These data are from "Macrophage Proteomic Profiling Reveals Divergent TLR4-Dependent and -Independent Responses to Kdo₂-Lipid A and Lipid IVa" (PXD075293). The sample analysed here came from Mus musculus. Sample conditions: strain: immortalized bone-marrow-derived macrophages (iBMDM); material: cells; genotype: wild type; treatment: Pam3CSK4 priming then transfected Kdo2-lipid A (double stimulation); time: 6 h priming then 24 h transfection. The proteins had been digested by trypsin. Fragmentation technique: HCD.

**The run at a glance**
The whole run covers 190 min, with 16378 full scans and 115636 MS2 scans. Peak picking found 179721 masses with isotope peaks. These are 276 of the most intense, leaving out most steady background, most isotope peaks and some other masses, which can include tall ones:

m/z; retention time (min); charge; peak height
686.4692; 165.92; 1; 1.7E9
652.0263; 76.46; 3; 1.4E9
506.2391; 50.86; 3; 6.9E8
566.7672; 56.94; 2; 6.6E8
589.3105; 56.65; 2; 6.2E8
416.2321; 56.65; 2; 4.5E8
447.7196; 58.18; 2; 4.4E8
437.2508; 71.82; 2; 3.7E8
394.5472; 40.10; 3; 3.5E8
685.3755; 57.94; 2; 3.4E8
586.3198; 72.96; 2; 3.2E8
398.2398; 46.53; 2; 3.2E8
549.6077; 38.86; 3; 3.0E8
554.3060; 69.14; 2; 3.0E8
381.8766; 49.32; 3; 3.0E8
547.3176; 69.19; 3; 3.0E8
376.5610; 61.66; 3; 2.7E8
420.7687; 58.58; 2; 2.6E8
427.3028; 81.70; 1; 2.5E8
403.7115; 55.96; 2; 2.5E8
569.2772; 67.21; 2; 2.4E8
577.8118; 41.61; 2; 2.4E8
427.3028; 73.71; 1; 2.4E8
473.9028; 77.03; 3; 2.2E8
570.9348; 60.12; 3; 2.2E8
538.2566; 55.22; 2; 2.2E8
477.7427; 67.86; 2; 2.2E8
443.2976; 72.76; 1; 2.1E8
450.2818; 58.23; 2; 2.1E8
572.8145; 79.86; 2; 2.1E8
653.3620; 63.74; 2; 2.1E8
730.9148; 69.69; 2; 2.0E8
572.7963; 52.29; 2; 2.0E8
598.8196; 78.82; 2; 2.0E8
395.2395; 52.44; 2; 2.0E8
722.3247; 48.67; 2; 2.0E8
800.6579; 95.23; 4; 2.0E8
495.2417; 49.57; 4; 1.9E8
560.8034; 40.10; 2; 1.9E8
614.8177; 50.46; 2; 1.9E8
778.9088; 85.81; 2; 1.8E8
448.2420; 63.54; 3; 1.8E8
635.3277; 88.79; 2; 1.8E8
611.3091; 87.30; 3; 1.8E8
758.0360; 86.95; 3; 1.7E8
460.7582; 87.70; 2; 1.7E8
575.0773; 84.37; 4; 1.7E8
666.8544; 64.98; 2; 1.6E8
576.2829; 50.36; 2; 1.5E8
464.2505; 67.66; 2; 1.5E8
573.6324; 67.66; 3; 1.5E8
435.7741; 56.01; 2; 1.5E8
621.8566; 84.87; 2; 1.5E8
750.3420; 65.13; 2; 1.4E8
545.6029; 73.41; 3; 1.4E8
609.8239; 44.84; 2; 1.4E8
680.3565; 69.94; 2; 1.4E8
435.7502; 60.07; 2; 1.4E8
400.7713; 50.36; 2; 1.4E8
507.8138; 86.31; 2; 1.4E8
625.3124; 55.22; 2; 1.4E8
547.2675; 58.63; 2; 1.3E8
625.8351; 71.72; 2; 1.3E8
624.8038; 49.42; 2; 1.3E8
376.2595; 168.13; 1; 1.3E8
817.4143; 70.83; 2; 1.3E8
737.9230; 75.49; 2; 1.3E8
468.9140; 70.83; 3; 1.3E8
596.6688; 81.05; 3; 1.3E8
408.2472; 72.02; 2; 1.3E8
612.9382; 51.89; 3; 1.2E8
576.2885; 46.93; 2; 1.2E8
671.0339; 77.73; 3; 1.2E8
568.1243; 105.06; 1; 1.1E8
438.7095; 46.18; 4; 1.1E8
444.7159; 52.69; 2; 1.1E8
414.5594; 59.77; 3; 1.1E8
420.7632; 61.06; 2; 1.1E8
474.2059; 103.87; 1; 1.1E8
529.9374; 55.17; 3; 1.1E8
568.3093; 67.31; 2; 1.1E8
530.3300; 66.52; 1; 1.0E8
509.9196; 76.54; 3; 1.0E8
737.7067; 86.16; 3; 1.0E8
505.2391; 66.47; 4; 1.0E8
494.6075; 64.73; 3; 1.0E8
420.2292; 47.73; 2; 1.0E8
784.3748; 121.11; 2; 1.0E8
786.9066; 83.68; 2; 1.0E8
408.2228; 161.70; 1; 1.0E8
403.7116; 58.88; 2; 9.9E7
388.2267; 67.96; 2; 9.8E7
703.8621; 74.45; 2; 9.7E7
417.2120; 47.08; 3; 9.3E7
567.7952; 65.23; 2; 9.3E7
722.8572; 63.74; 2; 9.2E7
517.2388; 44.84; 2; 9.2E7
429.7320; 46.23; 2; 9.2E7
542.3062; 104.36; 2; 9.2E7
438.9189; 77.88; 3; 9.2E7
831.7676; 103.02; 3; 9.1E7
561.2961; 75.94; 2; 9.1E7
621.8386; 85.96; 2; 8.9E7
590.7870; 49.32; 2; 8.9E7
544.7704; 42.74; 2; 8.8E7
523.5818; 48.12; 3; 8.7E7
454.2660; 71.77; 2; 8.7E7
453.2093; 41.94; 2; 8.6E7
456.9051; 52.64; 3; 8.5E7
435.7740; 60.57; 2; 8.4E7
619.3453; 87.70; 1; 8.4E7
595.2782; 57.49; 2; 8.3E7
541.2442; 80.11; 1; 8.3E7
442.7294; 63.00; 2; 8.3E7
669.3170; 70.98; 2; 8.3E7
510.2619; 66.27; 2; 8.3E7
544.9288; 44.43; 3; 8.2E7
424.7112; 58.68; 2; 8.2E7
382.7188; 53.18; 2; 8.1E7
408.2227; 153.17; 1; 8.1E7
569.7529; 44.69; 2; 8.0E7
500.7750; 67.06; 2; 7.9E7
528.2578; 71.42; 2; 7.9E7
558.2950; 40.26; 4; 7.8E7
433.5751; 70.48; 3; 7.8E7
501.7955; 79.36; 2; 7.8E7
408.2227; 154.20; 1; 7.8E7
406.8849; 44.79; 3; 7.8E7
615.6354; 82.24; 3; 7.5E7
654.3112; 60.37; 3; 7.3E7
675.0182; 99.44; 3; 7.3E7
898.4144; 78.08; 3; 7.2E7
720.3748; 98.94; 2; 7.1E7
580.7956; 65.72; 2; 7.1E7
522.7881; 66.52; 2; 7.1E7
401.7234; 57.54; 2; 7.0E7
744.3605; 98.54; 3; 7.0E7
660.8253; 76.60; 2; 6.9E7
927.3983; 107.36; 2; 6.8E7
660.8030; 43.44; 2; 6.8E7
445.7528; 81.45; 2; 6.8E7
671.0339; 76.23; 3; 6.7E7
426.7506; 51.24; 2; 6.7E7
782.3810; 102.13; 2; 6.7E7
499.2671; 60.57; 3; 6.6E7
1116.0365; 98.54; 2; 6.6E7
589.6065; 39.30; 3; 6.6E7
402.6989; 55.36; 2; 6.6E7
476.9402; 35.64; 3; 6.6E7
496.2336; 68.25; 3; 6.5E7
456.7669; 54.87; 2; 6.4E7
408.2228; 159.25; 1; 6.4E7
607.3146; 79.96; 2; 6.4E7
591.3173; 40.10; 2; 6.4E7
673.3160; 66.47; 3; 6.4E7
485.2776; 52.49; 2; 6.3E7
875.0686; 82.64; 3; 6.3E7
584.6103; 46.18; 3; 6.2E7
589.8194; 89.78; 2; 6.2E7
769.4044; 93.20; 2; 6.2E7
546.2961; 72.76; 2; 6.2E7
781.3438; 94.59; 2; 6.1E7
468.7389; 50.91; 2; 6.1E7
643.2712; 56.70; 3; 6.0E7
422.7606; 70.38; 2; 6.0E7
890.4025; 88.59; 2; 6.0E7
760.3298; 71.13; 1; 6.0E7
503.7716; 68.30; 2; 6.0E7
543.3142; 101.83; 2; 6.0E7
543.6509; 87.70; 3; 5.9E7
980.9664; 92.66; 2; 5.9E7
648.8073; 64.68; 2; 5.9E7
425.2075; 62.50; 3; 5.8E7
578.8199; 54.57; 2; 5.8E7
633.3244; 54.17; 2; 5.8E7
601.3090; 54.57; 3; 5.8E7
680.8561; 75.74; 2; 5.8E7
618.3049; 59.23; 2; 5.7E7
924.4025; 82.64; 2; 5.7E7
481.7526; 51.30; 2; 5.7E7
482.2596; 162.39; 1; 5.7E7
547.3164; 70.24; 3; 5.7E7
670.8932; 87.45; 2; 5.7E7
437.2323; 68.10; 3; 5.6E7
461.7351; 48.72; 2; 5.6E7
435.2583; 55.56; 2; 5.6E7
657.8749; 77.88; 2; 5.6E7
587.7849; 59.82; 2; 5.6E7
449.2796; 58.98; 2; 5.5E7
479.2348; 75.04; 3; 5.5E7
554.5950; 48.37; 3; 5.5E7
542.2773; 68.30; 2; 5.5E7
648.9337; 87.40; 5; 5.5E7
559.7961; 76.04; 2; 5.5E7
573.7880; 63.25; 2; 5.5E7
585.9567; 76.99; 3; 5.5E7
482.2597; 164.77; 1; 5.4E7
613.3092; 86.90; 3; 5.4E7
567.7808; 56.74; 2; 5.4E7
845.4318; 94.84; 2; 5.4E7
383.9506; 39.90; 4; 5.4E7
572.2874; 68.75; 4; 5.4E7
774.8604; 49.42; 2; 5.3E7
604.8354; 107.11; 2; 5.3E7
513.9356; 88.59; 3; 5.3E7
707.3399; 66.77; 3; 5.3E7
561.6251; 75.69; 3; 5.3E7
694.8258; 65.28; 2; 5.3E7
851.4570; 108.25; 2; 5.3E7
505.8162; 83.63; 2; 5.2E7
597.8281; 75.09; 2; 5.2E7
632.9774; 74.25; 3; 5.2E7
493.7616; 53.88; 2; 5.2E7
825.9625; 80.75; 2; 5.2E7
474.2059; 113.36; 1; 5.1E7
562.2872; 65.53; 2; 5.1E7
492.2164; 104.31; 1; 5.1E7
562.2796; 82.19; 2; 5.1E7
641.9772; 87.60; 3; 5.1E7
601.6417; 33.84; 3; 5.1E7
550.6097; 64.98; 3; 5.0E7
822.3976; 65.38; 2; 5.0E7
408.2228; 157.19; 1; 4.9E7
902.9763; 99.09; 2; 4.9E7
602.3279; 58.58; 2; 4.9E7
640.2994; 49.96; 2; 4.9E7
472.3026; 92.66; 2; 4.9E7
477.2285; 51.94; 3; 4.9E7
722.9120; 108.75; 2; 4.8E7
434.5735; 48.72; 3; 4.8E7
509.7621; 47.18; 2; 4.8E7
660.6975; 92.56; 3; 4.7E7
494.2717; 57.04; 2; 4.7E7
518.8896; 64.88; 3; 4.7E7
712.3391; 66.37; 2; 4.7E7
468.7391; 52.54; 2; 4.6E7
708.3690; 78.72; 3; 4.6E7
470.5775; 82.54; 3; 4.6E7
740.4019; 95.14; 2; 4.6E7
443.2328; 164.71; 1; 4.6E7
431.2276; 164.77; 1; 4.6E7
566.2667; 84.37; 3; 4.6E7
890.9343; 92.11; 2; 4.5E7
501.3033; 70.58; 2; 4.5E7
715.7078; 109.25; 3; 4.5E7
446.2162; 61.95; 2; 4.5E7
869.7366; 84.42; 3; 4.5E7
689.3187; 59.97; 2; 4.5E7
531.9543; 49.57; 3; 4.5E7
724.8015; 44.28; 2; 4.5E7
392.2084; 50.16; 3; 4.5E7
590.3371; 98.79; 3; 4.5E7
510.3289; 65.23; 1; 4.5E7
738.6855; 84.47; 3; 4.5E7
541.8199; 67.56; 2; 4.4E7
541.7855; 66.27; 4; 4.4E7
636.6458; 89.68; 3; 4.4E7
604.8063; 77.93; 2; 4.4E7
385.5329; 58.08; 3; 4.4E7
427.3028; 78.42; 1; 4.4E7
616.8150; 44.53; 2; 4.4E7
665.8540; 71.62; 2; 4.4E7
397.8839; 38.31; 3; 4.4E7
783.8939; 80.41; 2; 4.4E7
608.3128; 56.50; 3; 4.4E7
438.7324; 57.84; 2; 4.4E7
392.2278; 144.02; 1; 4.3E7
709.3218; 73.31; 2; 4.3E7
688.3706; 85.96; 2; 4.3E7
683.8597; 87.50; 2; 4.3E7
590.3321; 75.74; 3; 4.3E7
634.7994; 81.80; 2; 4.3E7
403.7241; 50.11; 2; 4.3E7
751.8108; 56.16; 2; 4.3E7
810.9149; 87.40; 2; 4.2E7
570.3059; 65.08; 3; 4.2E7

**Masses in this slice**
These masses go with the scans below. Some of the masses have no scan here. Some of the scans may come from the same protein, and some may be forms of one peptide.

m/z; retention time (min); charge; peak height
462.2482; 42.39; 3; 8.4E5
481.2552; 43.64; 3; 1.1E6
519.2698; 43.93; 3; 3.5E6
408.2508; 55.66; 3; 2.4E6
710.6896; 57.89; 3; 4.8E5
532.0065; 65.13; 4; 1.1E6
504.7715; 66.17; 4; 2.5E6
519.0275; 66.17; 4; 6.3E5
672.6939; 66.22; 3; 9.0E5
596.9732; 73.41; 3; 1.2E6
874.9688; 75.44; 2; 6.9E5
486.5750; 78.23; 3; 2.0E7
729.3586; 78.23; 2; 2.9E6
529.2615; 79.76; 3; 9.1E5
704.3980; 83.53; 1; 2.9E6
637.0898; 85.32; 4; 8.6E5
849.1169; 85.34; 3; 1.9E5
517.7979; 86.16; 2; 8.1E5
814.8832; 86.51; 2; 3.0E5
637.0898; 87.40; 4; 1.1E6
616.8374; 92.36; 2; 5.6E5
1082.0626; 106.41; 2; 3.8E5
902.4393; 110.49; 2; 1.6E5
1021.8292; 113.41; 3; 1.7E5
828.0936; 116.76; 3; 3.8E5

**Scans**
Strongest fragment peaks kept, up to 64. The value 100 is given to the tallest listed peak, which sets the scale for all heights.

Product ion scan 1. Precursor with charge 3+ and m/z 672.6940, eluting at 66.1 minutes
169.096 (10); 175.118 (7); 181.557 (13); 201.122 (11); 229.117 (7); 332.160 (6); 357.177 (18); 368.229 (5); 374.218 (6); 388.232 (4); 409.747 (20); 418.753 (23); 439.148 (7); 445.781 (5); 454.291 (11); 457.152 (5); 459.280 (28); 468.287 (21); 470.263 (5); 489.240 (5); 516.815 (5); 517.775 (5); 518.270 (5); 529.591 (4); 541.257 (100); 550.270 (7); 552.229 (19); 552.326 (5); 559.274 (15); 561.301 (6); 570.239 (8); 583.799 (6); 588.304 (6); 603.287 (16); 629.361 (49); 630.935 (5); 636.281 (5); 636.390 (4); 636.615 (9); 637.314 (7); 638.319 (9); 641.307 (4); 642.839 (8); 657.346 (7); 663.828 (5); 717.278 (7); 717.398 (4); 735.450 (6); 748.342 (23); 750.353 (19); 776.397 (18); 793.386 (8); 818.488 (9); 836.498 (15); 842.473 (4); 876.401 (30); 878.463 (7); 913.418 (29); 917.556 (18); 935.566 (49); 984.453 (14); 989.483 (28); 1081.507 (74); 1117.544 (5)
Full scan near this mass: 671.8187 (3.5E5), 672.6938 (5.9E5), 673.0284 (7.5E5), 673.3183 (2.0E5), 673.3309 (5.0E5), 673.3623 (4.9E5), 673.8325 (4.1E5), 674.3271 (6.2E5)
Matched peaks:
175.118,y1+
374.218,y3+
489.240,y4+
603.287,y5+
750.353,y6+
913.418,y7+
984.453,y8+
1081.507,y9+
541.257,y9++
735.450,b7+
368.229,b7++
836.498,b8+
418.753,b8++
935.566,b9+
468.287,b9++
516.815,b10++
552.326,b11++
818.488,b8-H2O+
409.747,b8-H2O++
917.556,b9-H2O+
459.280,b9-H2O++
169.096,internal PA
201.122,internal VT
332.160,internal PAY
Shortlist: {"KVTHAVVTVPAYFNDAQR": 0.99}
From: Endoplasmic reticulum chaperone BiP (Hspa5, P20029)

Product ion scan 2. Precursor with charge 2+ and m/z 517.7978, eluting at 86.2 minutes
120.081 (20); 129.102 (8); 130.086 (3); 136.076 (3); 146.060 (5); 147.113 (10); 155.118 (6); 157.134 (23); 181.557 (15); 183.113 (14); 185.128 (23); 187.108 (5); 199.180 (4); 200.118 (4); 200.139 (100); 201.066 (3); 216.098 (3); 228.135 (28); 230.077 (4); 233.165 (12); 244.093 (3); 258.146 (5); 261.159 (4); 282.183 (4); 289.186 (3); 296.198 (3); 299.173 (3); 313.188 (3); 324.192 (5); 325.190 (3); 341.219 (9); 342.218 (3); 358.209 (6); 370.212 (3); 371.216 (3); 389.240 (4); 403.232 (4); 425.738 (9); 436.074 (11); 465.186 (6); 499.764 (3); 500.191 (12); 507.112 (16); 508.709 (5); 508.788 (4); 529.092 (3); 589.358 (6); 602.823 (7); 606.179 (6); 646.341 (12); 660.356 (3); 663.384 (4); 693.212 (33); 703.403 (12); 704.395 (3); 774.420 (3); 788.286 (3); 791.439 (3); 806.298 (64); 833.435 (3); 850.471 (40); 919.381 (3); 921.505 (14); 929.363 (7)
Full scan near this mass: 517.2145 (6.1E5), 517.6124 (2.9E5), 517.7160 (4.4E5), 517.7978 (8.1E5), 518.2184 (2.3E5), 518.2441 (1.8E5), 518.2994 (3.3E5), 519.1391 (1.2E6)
Matched peaks:
147.113,y1+
389.240,y3+
589.358,y5+
703.403,y6+
850.471,y7+
425.738,y7++
921.505,y8+
185.128,b2+
129.102,y1-H2O+
130.086,y1-NH3+
258.146,y2-H2O+
833.435,y7-NH3+
157.134,a2+
508.788,precursor-H2O++
120.081,immonium F
Shortlist: {"LAFNSLLEK": 0.95}
From: Pre-mRNA-processing factor 40 homolog A (Prpf40a, Q9R1C7)

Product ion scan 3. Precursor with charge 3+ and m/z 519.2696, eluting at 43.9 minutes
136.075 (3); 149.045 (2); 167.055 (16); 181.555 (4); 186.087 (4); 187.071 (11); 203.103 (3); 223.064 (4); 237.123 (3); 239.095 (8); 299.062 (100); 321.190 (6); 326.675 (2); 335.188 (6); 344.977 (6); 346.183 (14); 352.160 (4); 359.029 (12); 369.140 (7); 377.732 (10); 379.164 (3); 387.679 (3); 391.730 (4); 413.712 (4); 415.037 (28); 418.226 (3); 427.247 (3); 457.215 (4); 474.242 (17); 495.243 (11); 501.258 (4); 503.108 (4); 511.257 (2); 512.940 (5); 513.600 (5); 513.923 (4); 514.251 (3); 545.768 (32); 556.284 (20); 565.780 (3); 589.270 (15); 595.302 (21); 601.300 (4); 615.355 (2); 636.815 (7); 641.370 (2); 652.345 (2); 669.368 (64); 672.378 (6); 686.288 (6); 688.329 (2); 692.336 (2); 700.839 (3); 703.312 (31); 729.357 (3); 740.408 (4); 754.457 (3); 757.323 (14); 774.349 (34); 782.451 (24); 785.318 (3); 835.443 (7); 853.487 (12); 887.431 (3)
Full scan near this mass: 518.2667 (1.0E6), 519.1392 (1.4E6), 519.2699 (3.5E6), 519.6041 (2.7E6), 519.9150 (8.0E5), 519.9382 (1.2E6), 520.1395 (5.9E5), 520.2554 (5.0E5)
Matched peaks:
346.183,y3+
474.242,y4+
589.270,y5+
703.312,y6+
352.160,y6++
774.349,y7+
387.679,y7++
887.431,y8+
556.284,b5+
669.368,b6+
335.188,b6++
782.451,b7+
391.730,b7++
853.487,b8+
457.215,y4-NH3+
686.288,y6-NH3+
757.323,y7-NH3+
379.164,y7-NH3++
652.345,b6-NH3+
326.675,b6-NH3++
641.370,a6+
754.457,a7+
186.087,internal AN
Shortlist: {"NGRVEIIANDQGNR": 0.99}
From: Endoplasmic reticulum chaperone BiP (Hspa5, P20029)

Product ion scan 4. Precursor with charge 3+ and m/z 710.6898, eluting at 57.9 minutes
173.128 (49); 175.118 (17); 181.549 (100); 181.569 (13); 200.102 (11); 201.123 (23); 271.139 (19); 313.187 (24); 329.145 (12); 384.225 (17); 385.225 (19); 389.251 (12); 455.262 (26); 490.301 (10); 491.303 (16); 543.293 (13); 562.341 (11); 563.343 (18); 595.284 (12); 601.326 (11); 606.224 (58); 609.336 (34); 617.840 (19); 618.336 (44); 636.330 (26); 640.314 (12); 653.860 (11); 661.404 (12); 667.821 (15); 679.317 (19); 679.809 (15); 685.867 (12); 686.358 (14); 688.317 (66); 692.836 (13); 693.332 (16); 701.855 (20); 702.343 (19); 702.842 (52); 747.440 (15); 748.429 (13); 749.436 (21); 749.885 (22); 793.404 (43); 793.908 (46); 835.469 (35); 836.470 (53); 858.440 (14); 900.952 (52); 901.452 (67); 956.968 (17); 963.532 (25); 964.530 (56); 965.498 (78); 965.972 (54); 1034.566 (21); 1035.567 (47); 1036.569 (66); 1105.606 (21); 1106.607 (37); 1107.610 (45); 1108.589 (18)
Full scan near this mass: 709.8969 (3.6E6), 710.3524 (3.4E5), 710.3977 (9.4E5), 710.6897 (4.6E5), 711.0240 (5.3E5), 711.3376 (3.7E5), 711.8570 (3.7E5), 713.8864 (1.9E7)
Matched peaks:
175.118,y1+
543.293,y9++
636.330,y11++
685.867,y12++
749.885,y13++
793.404,y14++
900.952,y16++
201.123,b2+
956.968,y17-NH3++
173.128,a2+
793.908,y14++ isotope
901.452,y16++ isotope
Shortlist: {"SLESQSQVADQQEANALRR": 0.90}
From: Protein mono-ADP-ribosyltransferase PARP10 (Parp10, Q8CIE4)

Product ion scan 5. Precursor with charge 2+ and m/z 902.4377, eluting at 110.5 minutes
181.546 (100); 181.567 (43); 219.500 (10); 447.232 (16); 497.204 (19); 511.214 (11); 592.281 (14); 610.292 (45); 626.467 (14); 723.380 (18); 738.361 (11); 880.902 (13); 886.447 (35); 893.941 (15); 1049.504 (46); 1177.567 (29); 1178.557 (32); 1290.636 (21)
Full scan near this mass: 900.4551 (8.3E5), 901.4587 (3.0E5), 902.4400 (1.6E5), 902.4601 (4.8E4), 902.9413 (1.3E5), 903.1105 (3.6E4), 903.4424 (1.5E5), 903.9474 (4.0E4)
Matched peaks:
447.232,y3+
610.292,y4+
723.380,y5+
886.447,y6+
1049.504,y7+
1177.567,y8+
1290.636,y9+
592.281,y4-H2O+
497.204,b6-NH3+
893.941,precursor-NH3++
Shortlist: {"GIGDGNLQYYLYNWK": 0.99}
From: Glycylpeptide N-tetradecanoyltransferase 1 (Nmt1, O70310)

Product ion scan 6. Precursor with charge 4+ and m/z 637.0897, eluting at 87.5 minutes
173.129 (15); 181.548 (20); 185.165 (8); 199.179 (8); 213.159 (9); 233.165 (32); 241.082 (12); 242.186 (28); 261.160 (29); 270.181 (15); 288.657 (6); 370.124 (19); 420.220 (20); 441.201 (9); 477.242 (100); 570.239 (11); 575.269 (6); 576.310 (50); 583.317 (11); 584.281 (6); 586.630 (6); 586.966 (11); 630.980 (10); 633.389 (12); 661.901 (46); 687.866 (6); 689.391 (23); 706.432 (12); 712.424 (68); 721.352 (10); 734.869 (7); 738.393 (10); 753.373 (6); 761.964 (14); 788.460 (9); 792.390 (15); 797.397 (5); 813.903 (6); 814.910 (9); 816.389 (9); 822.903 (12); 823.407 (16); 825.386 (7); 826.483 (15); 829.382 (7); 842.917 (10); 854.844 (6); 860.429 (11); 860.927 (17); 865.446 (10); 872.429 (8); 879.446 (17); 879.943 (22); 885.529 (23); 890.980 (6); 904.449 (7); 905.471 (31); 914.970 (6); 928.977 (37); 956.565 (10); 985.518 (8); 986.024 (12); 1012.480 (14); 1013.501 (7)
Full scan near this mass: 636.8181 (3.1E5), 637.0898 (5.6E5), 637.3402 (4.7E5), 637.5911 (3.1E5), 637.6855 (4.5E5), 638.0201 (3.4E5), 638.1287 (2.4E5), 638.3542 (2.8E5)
Matched peaks: no assignments
Shortlist: not identified

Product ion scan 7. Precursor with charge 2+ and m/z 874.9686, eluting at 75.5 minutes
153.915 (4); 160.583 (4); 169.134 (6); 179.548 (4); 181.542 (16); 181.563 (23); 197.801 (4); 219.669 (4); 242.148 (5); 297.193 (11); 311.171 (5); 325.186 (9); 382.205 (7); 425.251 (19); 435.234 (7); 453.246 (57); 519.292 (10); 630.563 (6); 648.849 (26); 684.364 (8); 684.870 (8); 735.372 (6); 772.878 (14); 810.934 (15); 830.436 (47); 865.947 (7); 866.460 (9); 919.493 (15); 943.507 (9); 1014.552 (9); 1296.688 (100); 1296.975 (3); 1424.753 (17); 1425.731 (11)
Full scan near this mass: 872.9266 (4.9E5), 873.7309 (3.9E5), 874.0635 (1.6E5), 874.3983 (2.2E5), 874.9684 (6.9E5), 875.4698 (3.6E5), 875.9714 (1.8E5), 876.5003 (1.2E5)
Matched peaks:
519.292,y5+
830.436,y8+
943.507,y9+
1014.552,y10+
1296.688,y13+
648.849,y13++
684.364,y14++
1424.753,y15+
810.934,y17++
325.186,b4+
382.205,b5+
453.246,b6+
735.372,b9+
919.493,b11+
435.234,b6-H2O+
297.193,a4+
425.251,a6+
865.947,precursor-H2O++
866.460,precursor-NH3++
311.171,internal GPVG
684.870,y14++ isotope
Shortlist: {"AGPVGAPGQALPVDSGSIR": 0.90}
From: Protein mono-ADP-ribosyltransferase PARP10 (Parp10, Q8CIE4)

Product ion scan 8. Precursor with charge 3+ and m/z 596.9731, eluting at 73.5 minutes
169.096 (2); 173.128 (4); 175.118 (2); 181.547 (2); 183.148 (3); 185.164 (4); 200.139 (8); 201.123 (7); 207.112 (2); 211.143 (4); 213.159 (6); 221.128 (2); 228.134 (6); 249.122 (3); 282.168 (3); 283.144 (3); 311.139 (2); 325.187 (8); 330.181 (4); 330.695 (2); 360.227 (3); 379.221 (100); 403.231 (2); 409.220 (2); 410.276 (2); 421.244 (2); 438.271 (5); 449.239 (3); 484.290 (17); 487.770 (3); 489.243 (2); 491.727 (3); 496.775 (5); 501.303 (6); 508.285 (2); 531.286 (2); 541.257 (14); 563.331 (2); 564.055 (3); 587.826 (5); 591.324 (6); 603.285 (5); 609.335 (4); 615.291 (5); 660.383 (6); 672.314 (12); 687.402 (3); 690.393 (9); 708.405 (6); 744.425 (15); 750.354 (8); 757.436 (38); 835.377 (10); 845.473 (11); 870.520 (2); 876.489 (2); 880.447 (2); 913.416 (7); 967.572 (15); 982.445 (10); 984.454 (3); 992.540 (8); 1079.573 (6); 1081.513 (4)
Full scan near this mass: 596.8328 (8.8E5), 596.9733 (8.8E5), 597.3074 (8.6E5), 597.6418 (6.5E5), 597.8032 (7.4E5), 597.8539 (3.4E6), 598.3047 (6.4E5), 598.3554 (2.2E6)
Compared with scan 1, the neutral mass is about 227.16 Da lighter. Recurring here: that scan's y1+, y4+, y5+, y6+, y7+, y8+, y9+ and y9++. Moved by the same mass, divided by the ion's charge: that scan's b7+ to 508.285 (b5+ here), b8+ to 609.335 (b6+ here), b9+ to 708.405 (b7+ here), b10++ to 403.231 (b8++ here).
Matched peaks:
175.118,y1+
489.243,y4+
603.285,y5+
750.354,y6+
913.416,y7+
984.454,y8+
1081.513,y9+
541.257,y9++
409.220,b4+
508.285,b5+
609.335,b6+
708.405,b7+
403.231,b8++
876.489,b9+
591.324,b6-H2O+
690.393,b7-H2O+
Shortlist: {"THAVVTVPAYFNDAQR": 0.99}
From: Endoplasmic reticulum chaperone BiP (Hspa5, P20029)

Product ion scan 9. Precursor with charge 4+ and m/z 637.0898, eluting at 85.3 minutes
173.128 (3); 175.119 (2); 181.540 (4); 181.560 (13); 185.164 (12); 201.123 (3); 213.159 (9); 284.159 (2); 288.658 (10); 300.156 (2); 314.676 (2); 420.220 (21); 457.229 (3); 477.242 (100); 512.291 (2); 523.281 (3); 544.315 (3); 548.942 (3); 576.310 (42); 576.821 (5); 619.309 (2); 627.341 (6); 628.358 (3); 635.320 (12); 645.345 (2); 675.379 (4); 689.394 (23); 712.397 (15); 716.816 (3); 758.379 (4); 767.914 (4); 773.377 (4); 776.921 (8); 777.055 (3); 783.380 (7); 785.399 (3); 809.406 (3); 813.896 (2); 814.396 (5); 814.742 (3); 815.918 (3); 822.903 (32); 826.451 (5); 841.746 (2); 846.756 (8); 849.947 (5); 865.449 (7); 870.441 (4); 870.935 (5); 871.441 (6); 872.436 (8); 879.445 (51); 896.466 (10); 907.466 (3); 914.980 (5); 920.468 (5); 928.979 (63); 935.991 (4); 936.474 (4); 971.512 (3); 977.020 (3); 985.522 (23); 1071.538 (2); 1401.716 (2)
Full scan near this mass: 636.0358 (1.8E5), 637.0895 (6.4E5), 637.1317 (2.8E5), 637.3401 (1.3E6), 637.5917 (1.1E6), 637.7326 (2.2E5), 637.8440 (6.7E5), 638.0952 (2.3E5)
Matched peaks: no assignments
Shortlist: no confident match

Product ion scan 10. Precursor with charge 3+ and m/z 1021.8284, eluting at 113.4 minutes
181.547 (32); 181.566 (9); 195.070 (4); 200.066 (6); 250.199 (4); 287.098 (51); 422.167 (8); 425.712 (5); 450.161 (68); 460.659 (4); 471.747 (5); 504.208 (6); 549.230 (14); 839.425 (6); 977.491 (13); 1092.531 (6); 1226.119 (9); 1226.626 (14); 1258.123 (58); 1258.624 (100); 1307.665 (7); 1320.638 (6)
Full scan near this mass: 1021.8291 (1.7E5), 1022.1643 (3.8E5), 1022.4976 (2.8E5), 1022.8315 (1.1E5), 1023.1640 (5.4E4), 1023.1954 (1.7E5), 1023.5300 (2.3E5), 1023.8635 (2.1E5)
Matched peaks:
977.491,y8+
1092.531,y9+
1320.638,y11+
1258.123,y22++
1307.665,y23++
287.098,b2+
450.161,b3+
549.230,b4+
422.167,a3+
1258.624,y22++ isotope
Shortlist: {"[Carbamidomethyl]-DNYVPEVSALDQEIIEVDPDTKEM[Oxidation]LK": 0.30, "D[Carbamidomethyl]NYVPEVSALDQEIIEVDPDTKEM[Oxidation]LK": 0.05}
From: Small ribosomal subunit protein eS17 (Rps17, P63276), if the peptide is right

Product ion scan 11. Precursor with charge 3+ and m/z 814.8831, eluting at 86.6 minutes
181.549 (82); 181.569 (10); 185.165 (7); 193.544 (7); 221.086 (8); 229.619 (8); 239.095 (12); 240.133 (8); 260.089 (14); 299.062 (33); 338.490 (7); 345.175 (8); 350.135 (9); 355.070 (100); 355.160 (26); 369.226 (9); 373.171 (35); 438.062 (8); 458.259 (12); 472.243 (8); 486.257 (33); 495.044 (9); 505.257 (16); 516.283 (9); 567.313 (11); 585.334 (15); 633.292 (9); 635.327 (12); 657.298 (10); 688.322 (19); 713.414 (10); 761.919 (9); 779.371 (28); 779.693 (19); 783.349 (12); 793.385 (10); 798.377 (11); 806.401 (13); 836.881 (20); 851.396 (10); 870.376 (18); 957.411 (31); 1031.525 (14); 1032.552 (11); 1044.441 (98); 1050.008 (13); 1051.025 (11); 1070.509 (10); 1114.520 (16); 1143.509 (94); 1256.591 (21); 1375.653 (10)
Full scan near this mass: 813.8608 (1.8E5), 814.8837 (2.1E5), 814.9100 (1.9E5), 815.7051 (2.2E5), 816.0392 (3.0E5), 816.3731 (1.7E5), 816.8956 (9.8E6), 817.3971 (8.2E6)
Matched peaks: no assignments
Shortlist: not identified

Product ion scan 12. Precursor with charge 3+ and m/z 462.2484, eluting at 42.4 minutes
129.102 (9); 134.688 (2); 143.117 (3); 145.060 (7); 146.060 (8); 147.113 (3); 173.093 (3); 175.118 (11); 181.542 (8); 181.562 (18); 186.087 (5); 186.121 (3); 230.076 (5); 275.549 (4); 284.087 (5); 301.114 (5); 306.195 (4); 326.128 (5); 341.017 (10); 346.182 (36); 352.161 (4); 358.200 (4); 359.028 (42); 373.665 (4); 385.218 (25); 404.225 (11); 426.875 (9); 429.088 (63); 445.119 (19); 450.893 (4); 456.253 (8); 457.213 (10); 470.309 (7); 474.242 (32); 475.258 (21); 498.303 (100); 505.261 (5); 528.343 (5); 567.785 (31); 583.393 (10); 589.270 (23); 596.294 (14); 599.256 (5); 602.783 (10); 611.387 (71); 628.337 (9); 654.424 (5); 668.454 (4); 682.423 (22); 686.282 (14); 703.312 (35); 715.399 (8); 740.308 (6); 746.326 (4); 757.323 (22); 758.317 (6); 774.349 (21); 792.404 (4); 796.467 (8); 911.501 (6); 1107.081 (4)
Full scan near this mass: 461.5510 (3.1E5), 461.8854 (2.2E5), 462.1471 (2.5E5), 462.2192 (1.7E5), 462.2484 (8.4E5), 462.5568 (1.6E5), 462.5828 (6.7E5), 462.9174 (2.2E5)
Against scan 3, the neutral mass is about 171.06 Da lighter. Recurring here: that scan's y3+, y4+, y5+, y6+, y6++ and y7+. Moved by the same mass, divided by the ion's charge: scan 3's b5+ to 385.218 (b3+ here), b6+ to 498.303 (b4+ here), b7+ to 611.387 (b5+ here), b7++ to 306.195 (b5++ here), b8+ to 682.423 (b6+ here).
Matched peaks:
175.118,y1+
346.182,y3+
474.242,y4+
589.270,y5+
703.312,y6+
352.161,y6++
774.349,y7+
385.218,b3+
498.303,b4+
611.387,b5+
306.195,b5++
682.423,b6+
796.467,b7+
911.501,b8+
456.253,b8++
457.213,y4-NH3+
686.282,y6-NH3+
757.323,y7-NH3+
470.309,a4+
583.393,a5+
186.087,internal AN
230.076,internal ND
301.114,internal AND
Shortlist: {"RVEIIANDQGNR": 0.99}
From: Endoplasmic reticulum chaperone BiP (Hspa5, P20029)

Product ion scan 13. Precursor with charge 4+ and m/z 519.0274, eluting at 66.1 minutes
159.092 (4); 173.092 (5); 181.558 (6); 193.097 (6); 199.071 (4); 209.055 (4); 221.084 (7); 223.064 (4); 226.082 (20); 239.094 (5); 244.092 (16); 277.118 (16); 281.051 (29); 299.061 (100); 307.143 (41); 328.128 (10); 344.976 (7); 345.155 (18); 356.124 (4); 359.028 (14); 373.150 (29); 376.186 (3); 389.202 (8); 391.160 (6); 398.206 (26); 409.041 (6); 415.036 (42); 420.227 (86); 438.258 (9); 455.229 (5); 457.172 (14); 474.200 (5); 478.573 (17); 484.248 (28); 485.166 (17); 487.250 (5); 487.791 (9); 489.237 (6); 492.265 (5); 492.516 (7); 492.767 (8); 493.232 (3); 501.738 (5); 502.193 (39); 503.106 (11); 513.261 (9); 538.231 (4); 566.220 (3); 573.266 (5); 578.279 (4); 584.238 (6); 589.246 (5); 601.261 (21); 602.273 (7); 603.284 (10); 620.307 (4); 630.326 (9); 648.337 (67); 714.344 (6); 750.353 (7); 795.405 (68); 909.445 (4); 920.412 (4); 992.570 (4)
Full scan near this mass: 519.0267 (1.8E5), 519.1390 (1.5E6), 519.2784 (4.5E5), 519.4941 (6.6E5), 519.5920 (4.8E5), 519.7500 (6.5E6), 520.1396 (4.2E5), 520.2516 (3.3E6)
Matched peaks: no assignments
Shortlist: unassigned

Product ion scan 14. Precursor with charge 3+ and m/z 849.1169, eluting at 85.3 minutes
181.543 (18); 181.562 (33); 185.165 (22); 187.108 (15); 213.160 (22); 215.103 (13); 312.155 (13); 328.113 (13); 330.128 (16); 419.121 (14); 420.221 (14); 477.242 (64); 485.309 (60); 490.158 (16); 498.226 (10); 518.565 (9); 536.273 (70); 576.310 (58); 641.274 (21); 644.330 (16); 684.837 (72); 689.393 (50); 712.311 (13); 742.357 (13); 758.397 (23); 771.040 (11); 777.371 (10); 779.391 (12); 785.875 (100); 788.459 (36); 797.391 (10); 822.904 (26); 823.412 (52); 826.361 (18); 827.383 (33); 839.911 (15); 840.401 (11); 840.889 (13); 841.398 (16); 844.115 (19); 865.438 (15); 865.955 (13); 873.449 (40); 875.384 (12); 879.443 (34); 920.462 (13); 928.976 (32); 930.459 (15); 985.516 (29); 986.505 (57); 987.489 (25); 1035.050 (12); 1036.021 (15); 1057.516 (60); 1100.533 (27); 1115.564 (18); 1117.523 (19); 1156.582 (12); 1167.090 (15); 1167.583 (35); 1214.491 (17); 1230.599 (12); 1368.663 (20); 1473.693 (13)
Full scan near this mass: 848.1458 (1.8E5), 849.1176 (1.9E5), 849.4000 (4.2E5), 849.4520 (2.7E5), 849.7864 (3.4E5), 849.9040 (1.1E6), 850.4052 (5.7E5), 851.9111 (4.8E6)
Matched peaks:
420.221,y4+
477.242,y5+
576.310,y6+
689.393,y7+
788.459,y8+
1167.090,y21++
213.160,b2+
644.330,b11++
822.904,b14++
879.443,b15++
928.976,b16++
985.516,b17++
1035.050,b18++
641.274,b6-H2O+
920.462,b16-NH3++
185.165,a2+
1167.583,y21++ isotope
Shortlist: {"VLEDSDLKK[Carbamidomethyl]SDIDEIVLVGGSTR": 0.10, "VLEDSDLK[Carbamidomethyl]KSDIDEIVLVGGSTR": 0.10, "VLEDSDLKKSDIDE[Carbamidomethyl]IVLVGGSTR": 0.05}
From: Endoplasmic reticulum chaperone BiP (Hspa5, P20029), if the peptide is right

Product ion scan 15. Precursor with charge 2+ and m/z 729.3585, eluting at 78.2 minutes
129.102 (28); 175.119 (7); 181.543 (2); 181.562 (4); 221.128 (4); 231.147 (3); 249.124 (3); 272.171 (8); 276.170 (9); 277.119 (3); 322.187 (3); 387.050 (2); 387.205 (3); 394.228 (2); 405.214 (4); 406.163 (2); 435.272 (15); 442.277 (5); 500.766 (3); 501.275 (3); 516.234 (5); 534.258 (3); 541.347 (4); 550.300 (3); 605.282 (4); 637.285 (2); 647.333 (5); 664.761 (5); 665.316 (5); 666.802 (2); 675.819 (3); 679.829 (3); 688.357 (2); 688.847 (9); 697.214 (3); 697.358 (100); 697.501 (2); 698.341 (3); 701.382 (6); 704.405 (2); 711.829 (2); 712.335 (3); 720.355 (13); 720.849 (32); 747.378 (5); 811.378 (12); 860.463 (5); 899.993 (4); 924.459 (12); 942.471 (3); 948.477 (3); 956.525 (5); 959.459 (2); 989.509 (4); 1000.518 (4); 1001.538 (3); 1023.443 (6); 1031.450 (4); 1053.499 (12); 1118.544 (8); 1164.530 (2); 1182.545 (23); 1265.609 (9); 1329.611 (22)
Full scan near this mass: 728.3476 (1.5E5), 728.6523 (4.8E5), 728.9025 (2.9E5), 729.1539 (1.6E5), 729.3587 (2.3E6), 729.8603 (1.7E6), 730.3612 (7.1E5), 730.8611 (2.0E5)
Matched peaks:
175.119,y1+
322.187,y2+
435.272,y3+
550.300,y4+
811.378,y6+
924.459,y7+
1053.499,y8+
1182.545,y9+
1329.611,y10+
665.316,y10++
276.170,b2+
405.214,b3+
534.258,b4+
647.333,b5+
1023.443,b8+
747.378,y6-CH4SO+
860.463,y7-CH4SO+
989.509,y8-CH4SO+
1118.544,y9-CH4SO+
1164.530,y9-H2O+
1265.609,y10-CH4SO+
387.205,b3-H2O+
697.358,precursor-CH4SO++
720.355,precursor-H2O++
720.849,precursor-NH3++
249.124,internal FE-CO
277.119,internal FE
406.163,internal FEE
Shortlist: {"KFEELNM[Oxidation]DLFR": 0.99}
From: Endoplasmic reticulum chaperone BiP (Hspa5, P20029)

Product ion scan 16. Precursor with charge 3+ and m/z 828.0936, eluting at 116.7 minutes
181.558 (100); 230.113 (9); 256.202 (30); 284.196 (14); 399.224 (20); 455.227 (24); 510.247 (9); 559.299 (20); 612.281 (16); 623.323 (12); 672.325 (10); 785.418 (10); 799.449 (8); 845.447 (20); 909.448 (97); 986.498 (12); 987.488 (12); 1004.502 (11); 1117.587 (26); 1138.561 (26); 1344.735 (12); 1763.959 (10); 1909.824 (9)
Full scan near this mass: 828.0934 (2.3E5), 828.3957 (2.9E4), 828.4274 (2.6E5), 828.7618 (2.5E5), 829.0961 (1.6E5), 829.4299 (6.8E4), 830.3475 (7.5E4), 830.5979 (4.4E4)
Matched peaks:
612.281,y5+
909.448,y8+
455.227,y8++
1138.561,y10+
284.196,b2+
399.224,b3+
1004.502,b9+
1117.587,b10+
845.447,y8-CH4SO+
510.247,y9-H2O++
785.418,b7-H2O+
986.498,b9-H2O+
256.202,a2+
230.113,internal TQ
Shortlist: {"[Carbamidomethyl]-LLDFGSLSNLQVTQPTVGM[Oxidation]NFK": 0.35}
From: Small ribosomal subunit protein eS17 (Rps17, P63276), if the peptide is right

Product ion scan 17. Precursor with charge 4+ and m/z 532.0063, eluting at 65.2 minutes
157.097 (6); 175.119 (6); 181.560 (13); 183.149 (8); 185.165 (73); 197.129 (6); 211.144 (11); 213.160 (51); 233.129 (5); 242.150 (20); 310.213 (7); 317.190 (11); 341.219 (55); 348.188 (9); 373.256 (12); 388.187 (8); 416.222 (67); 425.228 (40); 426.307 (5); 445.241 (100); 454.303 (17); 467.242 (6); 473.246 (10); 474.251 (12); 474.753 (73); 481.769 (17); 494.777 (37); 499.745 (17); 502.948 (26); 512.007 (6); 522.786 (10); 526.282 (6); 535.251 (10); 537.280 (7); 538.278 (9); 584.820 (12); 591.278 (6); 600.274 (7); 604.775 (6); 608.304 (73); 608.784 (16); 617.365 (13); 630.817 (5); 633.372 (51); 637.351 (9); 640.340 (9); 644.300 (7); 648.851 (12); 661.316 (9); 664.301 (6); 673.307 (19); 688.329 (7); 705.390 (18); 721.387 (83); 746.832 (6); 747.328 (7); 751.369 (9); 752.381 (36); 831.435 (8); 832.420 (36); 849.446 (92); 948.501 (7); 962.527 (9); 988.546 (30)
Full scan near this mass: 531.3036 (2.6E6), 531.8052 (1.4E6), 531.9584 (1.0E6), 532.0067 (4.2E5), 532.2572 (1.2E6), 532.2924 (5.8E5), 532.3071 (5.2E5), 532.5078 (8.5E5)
Matched peaks:
175.119,y1+
373.256,y3+
633.372,y5+
317.190,y5++
499.745,y16++++
644.300,b5+
535.251,b9++
608.784,b10++
673.307,b11++
600.274,b10-NH3++
664.301,b11-H2O++
Shortlist: {"EKDRDPEAQFEM[Oxidation]PYVVR": 0.90}
From: Protein arginine N-methyltransferase 5 (Prmt5, Q8CIG8)
Probably mixed in: VLQLYPSNK (2+), giving b2+ 213.160, b3+ 341.219, y3+ 348.188, y4+ 445.241, b4+ 454.303, y5+ 608.304, b5+ 617.365, y6+ 721.387, y7+ 849.446, y8+ 962.527

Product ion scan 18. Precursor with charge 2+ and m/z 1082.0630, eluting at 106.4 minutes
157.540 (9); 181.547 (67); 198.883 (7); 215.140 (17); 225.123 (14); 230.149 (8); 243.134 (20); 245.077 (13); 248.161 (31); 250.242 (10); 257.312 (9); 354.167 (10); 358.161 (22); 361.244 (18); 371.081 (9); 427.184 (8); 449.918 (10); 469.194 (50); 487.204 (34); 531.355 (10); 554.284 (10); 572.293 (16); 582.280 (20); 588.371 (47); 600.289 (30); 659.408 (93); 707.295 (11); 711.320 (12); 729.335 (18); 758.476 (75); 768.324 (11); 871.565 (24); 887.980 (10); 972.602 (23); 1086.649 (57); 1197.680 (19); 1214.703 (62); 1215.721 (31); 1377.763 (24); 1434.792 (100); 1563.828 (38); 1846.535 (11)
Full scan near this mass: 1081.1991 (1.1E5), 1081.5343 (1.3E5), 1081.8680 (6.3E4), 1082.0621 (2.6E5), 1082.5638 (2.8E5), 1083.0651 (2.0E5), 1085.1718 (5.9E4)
Matched peaks:
248.161,y2+
361.244,y3+
531.355,y5+
588.371,y6+
659.408,y7+
758.476,y8+
871.565,y9+
972.602,y10+
1086.649,y11+
1214.703,y12+
1377.763,y13+
1434.792,y14+
1563.828,y15+
243.134,b2+
487.204,b4+
600.289,b5+
729.335,b6+
230.149,y2-H2O+
1197.680,y12-NH3+
887.980,y17-NH3++
225.123,b2-H2O+
354.167,b3-H2O+
469.194,b4-H2O+
582.280,b5-H2O+
711.320,b6-H2O+
215.140,a2+
572.293,a5+
245.077,internal ED
358.161,internal LED
Shortlist: {"ELEDLEGYQNTIVAGGLITK": 0.99}
From: Pre-mRNA-processing factor 40 homolog A (Prpf40a, Q9R1C7)

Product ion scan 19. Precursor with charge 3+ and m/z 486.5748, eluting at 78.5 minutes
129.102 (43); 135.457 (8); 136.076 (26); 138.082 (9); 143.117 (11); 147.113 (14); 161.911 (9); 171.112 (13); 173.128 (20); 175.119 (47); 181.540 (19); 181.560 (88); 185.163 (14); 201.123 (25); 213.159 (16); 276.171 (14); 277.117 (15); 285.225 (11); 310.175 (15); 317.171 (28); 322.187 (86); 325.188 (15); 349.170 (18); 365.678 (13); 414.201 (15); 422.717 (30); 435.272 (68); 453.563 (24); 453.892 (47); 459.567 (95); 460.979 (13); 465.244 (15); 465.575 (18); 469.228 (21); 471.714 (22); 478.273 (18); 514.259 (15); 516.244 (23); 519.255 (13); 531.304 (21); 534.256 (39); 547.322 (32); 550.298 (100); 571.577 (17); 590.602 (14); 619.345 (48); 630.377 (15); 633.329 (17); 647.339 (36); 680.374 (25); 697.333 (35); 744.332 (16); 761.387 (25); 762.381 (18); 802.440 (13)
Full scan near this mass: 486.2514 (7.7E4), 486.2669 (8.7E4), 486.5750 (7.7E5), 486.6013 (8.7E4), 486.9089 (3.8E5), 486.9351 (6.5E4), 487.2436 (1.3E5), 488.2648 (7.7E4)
The same neutral mass as scan 15, at another charge and at about the same time. Recurring here: that scan's b2+, b4+, b5+, y1+, y2+, y3+ and y4+.
Matched peaks:
175.119,y1+
322.187,y2+
435.272,y3+
550.298,y4+
697.333,y5+
349.170,y5++
276.171,b2+
534.256,b4+
647.339,b5+
761.387,b6+
317.171,y5-CH4SO++
516.244,b4-H2O+
619.345,a5+
465.244,precursor-CH4SO+++
465.575,precursor-CH4SO+++ isotope
Shortlist: {"KFEELNM[Oxidation]DLFR": 0.99}
From: Endoplasmic reticulum chaperone BiP (Hspa5, P20029)

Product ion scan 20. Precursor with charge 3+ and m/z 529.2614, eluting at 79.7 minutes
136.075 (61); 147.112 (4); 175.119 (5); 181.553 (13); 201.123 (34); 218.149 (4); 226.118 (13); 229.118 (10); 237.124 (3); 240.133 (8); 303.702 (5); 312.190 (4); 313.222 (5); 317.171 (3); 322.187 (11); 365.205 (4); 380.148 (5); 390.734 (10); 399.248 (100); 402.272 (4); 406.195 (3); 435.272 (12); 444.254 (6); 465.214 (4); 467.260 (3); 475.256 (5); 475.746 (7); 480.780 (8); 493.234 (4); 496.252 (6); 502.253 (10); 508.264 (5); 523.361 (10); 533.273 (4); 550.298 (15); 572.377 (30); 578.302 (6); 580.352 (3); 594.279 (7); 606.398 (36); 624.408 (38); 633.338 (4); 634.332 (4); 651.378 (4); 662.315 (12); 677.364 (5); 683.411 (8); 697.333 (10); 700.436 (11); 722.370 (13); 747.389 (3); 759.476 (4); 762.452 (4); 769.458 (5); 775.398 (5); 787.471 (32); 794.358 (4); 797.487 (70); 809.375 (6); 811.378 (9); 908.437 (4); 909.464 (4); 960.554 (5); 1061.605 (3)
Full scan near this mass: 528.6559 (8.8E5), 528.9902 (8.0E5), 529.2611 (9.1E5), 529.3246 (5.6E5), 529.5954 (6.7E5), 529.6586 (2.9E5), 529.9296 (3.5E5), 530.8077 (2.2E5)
Matched peaks:
175.119,y1+
322.187,y2+
435.272,y3+
550.298,y4+
697.333,y5+
811.378,y6+
406.195,y6++
533.273,b4+
662.315,b5+
775.398,b6+
633.338,y5-CH4SO+
794.358,y6-NH3+
240.133,b2-NH3+
Shortlist: {"[Carbamidomethyl]-AKFEELNM[Oxidation]DLFR": 0.25, "AK[Carbamidomethyl]FEELNM[Oxidation]DLFR": 0.15}
From: Endoplasmic reticulum chaperone BiP (Hspa5, P20029), if the peptide is right

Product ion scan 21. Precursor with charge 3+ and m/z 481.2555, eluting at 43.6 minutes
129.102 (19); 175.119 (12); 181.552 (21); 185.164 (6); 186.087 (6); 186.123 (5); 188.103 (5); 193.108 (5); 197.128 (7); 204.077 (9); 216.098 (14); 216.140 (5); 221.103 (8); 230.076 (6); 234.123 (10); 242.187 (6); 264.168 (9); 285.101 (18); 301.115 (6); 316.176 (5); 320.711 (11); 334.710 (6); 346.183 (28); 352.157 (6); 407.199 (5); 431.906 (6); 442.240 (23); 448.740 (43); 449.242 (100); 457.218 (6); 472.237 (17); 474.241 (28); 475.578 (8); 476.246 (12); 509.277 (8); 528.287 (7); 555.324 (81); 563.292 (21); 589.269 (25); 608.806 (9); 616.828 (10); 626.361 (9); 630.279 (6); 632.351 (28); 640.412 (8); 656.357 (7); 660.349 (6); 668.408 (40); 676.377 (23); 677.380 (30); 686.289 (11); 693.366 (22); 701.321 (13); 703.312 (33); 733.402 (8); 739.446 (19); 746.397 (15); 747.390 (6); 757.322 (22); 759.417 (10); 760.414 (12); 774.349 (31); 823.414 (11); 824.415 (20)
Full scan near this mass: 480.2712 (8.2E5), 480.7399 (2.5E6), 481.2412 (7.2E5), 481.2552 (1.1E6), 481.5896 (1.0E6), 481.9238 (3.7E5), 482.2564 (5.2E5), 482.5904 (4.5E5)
Relative to scan 12, the neutral mass is about 57.02 Da heavier. Recurring here: scan 12's y1+, y3+, y4+, y5+, y6+, y6++ and y7+. Shifted by that mass, divided by the ion's charge: scan 12's b3+ to 442.240 (b4+ here), b4+ to 555.324 (b5+ here), b5+ to 668.408 (b6+ here), b5++ to 334.710 (b6++ here), b6+ to 739.446 (b7+ here).
Matched peaks:
175.119,y1+
346.183,y3+
474.241,y4+
589.269,y5+
703.312,y6+
352.157,y6++
774.349,y7+
442.240,b4+
555.324,b5+
668.408,b6+
334.710,b6++
739.446,b7+
457.218,y4-NH3+
686.289,y6-NH3+
757.322,y7-NH3+
476.246,b9-NH3++
640.412,a6+
475.578,precursor-NH3+++
301.115,internal AND
Shortlist: {"GRVEIIANDQGNR": 0.99}
From: Endoplasmic reticulum chaperone BiP (Hspa5, P20029)

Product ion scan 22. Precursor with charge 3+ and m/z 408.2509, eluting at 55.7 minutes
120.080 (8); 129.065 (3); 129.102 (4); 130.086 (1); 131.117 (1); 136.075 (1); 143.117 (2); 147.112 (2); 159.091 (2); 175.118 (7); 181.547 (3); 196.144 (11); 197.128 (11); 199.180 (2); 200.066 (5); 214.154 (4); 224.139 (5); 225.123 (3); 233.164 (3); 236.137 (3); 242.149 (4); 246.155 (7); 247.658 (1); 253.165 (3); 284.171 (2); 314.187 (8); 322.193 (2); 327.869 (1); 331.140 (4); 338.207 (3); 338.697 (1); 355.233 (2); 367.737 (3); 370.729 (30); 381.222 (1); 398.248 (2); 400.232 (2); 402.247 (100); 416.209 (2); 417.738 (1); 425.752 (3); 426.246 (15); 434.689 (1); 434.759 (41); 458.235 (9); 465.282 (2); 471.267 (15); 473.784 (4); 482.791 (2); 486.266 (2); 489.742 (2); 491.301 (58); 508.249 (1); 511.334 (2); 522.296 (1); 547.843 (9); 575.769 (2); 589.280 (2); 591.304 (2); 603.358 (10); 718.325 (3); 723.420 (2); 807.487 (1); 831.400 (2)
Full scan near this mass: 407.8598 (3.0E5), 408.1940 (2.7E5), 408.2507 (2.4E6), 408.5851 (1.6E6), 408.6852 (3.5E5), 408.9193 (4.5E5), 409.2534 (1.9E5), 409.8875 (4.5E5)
Matched peaks:
175.118,y1+
471.267,y4+
236.137,y4++
314.187,y5++
370.729,y6++
434.759,y7++
491.301,y8++
327.869,y8+++
547.843,y9++
242.149,b2+
355.233,b3+
723.420,y6-NH3+
426.246,y7-NH3++
482.791,y8-NH3++
224.139,b2-H2O+
225.123,b2-NH3+
338.207,b3-NH3+
465.282,b4-H2O+
367.737,b6-H2O++
214.154,a2+
402.247,precursor-H2O+++
398.248,internal QLR
511.334,internal LQLR
Shortlist: {"QLLQLRPAQR": 0.99}
From: N-alpha-acetyltransferase 15, NatA auxiliary subunit (Naa15, Q80UM3)

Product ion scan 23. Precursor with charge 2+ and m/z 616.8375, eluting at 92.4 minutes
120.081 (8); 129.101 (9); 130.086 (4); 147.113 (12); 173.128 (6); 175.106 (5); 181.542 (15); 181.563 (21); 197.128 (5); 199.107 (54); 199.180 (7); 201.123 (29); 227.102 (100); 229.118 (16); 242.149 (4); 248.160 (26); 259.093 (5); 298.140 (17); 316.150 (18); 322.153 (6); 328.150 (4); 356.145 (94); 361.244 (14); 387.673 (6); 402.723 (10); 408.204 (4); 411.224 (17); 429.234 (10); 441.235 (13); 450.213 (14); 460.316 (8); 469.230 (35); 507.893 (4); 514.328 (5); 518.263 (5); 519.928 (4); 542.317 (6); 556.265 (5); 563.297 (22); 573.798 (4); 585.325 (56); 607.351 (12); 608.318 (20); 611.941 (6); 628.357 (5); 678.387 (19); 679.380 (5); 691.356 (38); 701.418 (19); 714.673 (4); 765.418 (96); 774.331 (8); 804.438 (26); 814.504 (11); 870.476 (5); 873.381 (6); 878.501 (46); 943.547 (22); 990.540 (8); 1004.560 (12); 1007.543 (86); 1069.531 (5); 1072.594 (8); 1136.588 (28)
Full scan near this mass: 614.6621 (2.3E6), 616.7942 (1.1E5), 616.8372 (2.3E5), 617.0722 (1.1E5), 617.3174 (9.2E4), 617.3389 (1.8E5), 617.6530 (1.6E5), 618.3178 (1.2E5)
Matched peaks:
322.153,y2+
450.213,y3+
563.297,y4+
691.356,y5+
804.438,y6+
402.723,y6++
1004.560,y8+
229.118,b2+
316.150,b3+
429.234,b4+
542.317,b5+
298.140,b3-H2O+
411.224,b4-H2O+
201.123,a2+
608.318,precursor-NH3++
Shortlist: {"DLSLLQIQM[Oxidation]R": 0.99}
From: N-alpha-acetyltransferase 15, NatA auxiliary subunit (Naa15, Q80UM3) (or a close relative)

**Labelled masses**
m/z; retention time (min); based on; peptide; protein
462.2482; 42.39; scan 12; RVEIIANDQGNR; Hspa5
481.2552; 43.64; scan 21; GRVEIIANDQGNR; Hspa5
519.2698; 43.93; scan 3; NGRVEIIANDQGNR; Hspa5
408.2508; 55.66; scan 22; QLLQLRPAQR; Naa15
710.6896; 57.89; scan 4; SLESQSQVADQQEANALRR; Parp10
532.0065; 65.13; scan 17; EKDRDPEAQFEM[Oxidation]PYVVR; Prmt5
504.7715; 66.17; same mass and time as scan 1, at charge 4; KVTHAVVTVPAYFNDAQR; Hspa5
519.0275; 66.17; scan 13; not assigned; -
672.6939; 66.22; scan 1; KVTHAVVTVPAYFNDAQR; Hspa5
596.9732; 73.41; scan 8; THAVVTVPAYFNDAQR; Hspa5
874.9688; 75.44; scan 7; AGPVGAPGQALPVDSGSIR; Parp10
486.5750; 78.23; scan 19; KFEELNM[Oxidation]DLFR; Hspa5
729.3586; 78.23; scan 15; KFEELNM[Oxidation]DLFR; Hspa5
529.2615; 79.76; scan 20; [Carbamidomethyl]-AKFEELNM[Oxidation]DLFR (only a guess); Hspa5, if the peptide is right
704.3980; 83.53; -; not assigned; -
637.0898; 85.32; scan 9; not assigned; -
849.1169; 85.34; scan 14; VLEDSDLKK[Carbamidomethyl]SDIDEIVLVGGSTR (only a guess); Hspa5, if the peptide is right
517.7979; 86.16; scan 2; LAFNSLLEK; Prpf40a
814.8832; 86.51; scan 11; not assigned; -
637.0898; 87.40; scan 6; not assigned; -
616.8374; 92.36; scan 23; DLSLLQIQM[Oxidation]R; Naa15 (or a close relative)
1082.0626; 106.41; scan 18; ELEDLEGYQNTIVAGGLITK; Prpf40a
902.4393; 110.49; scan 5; GIGDGNLQYYLYNWK; Nmt1
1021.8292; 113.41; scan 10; [Carbamidomethyl]-DNYVPEVSALDQEIIEVDPDTKEM[Oxidation]LK (only a guess); Rps17, if the peptide is right
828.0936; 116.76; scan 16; [Carbamidomethyl]-LLDFGSLSNLQVTQPTVGM[Oxidation]NFK (only a guess); Rps17, if the peptide is right

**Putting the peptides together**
- Scans 1, 3, 8, 12, 15, 19 and 21: 6 peptides of Endoplasmic reticulum chaperone BiP (Hspa5, P20029). These scans cover residues 48-61, 165-182 and 327-337 of its 655 residues. Scans 14 and 20 may belong here too.
- Scans 2 and 18: 2 peptides of Pre-mRNA-processing factor 40 homolog A (Prpf40a, Q9R1C7). These scans cover residues 214-233 and 715-723 of its 953 residues.
- Scans 4 and 7: 2 peptides of Protein mono-ADP-ribosyltransferase PARP10 (Parp10, Q8CIE4). These scans cover residues 303-321 and 617-635 of its 960 residues.
- Scans 22 and 23: 2 peptides of N-alpha-acetyltransferase 15, NatA auxiliary subunit (Naa15, Q80UM3). These scans cover residues 119-128 and 139-148 of its 865 residues. 1 of the peptides could also come from a close relative.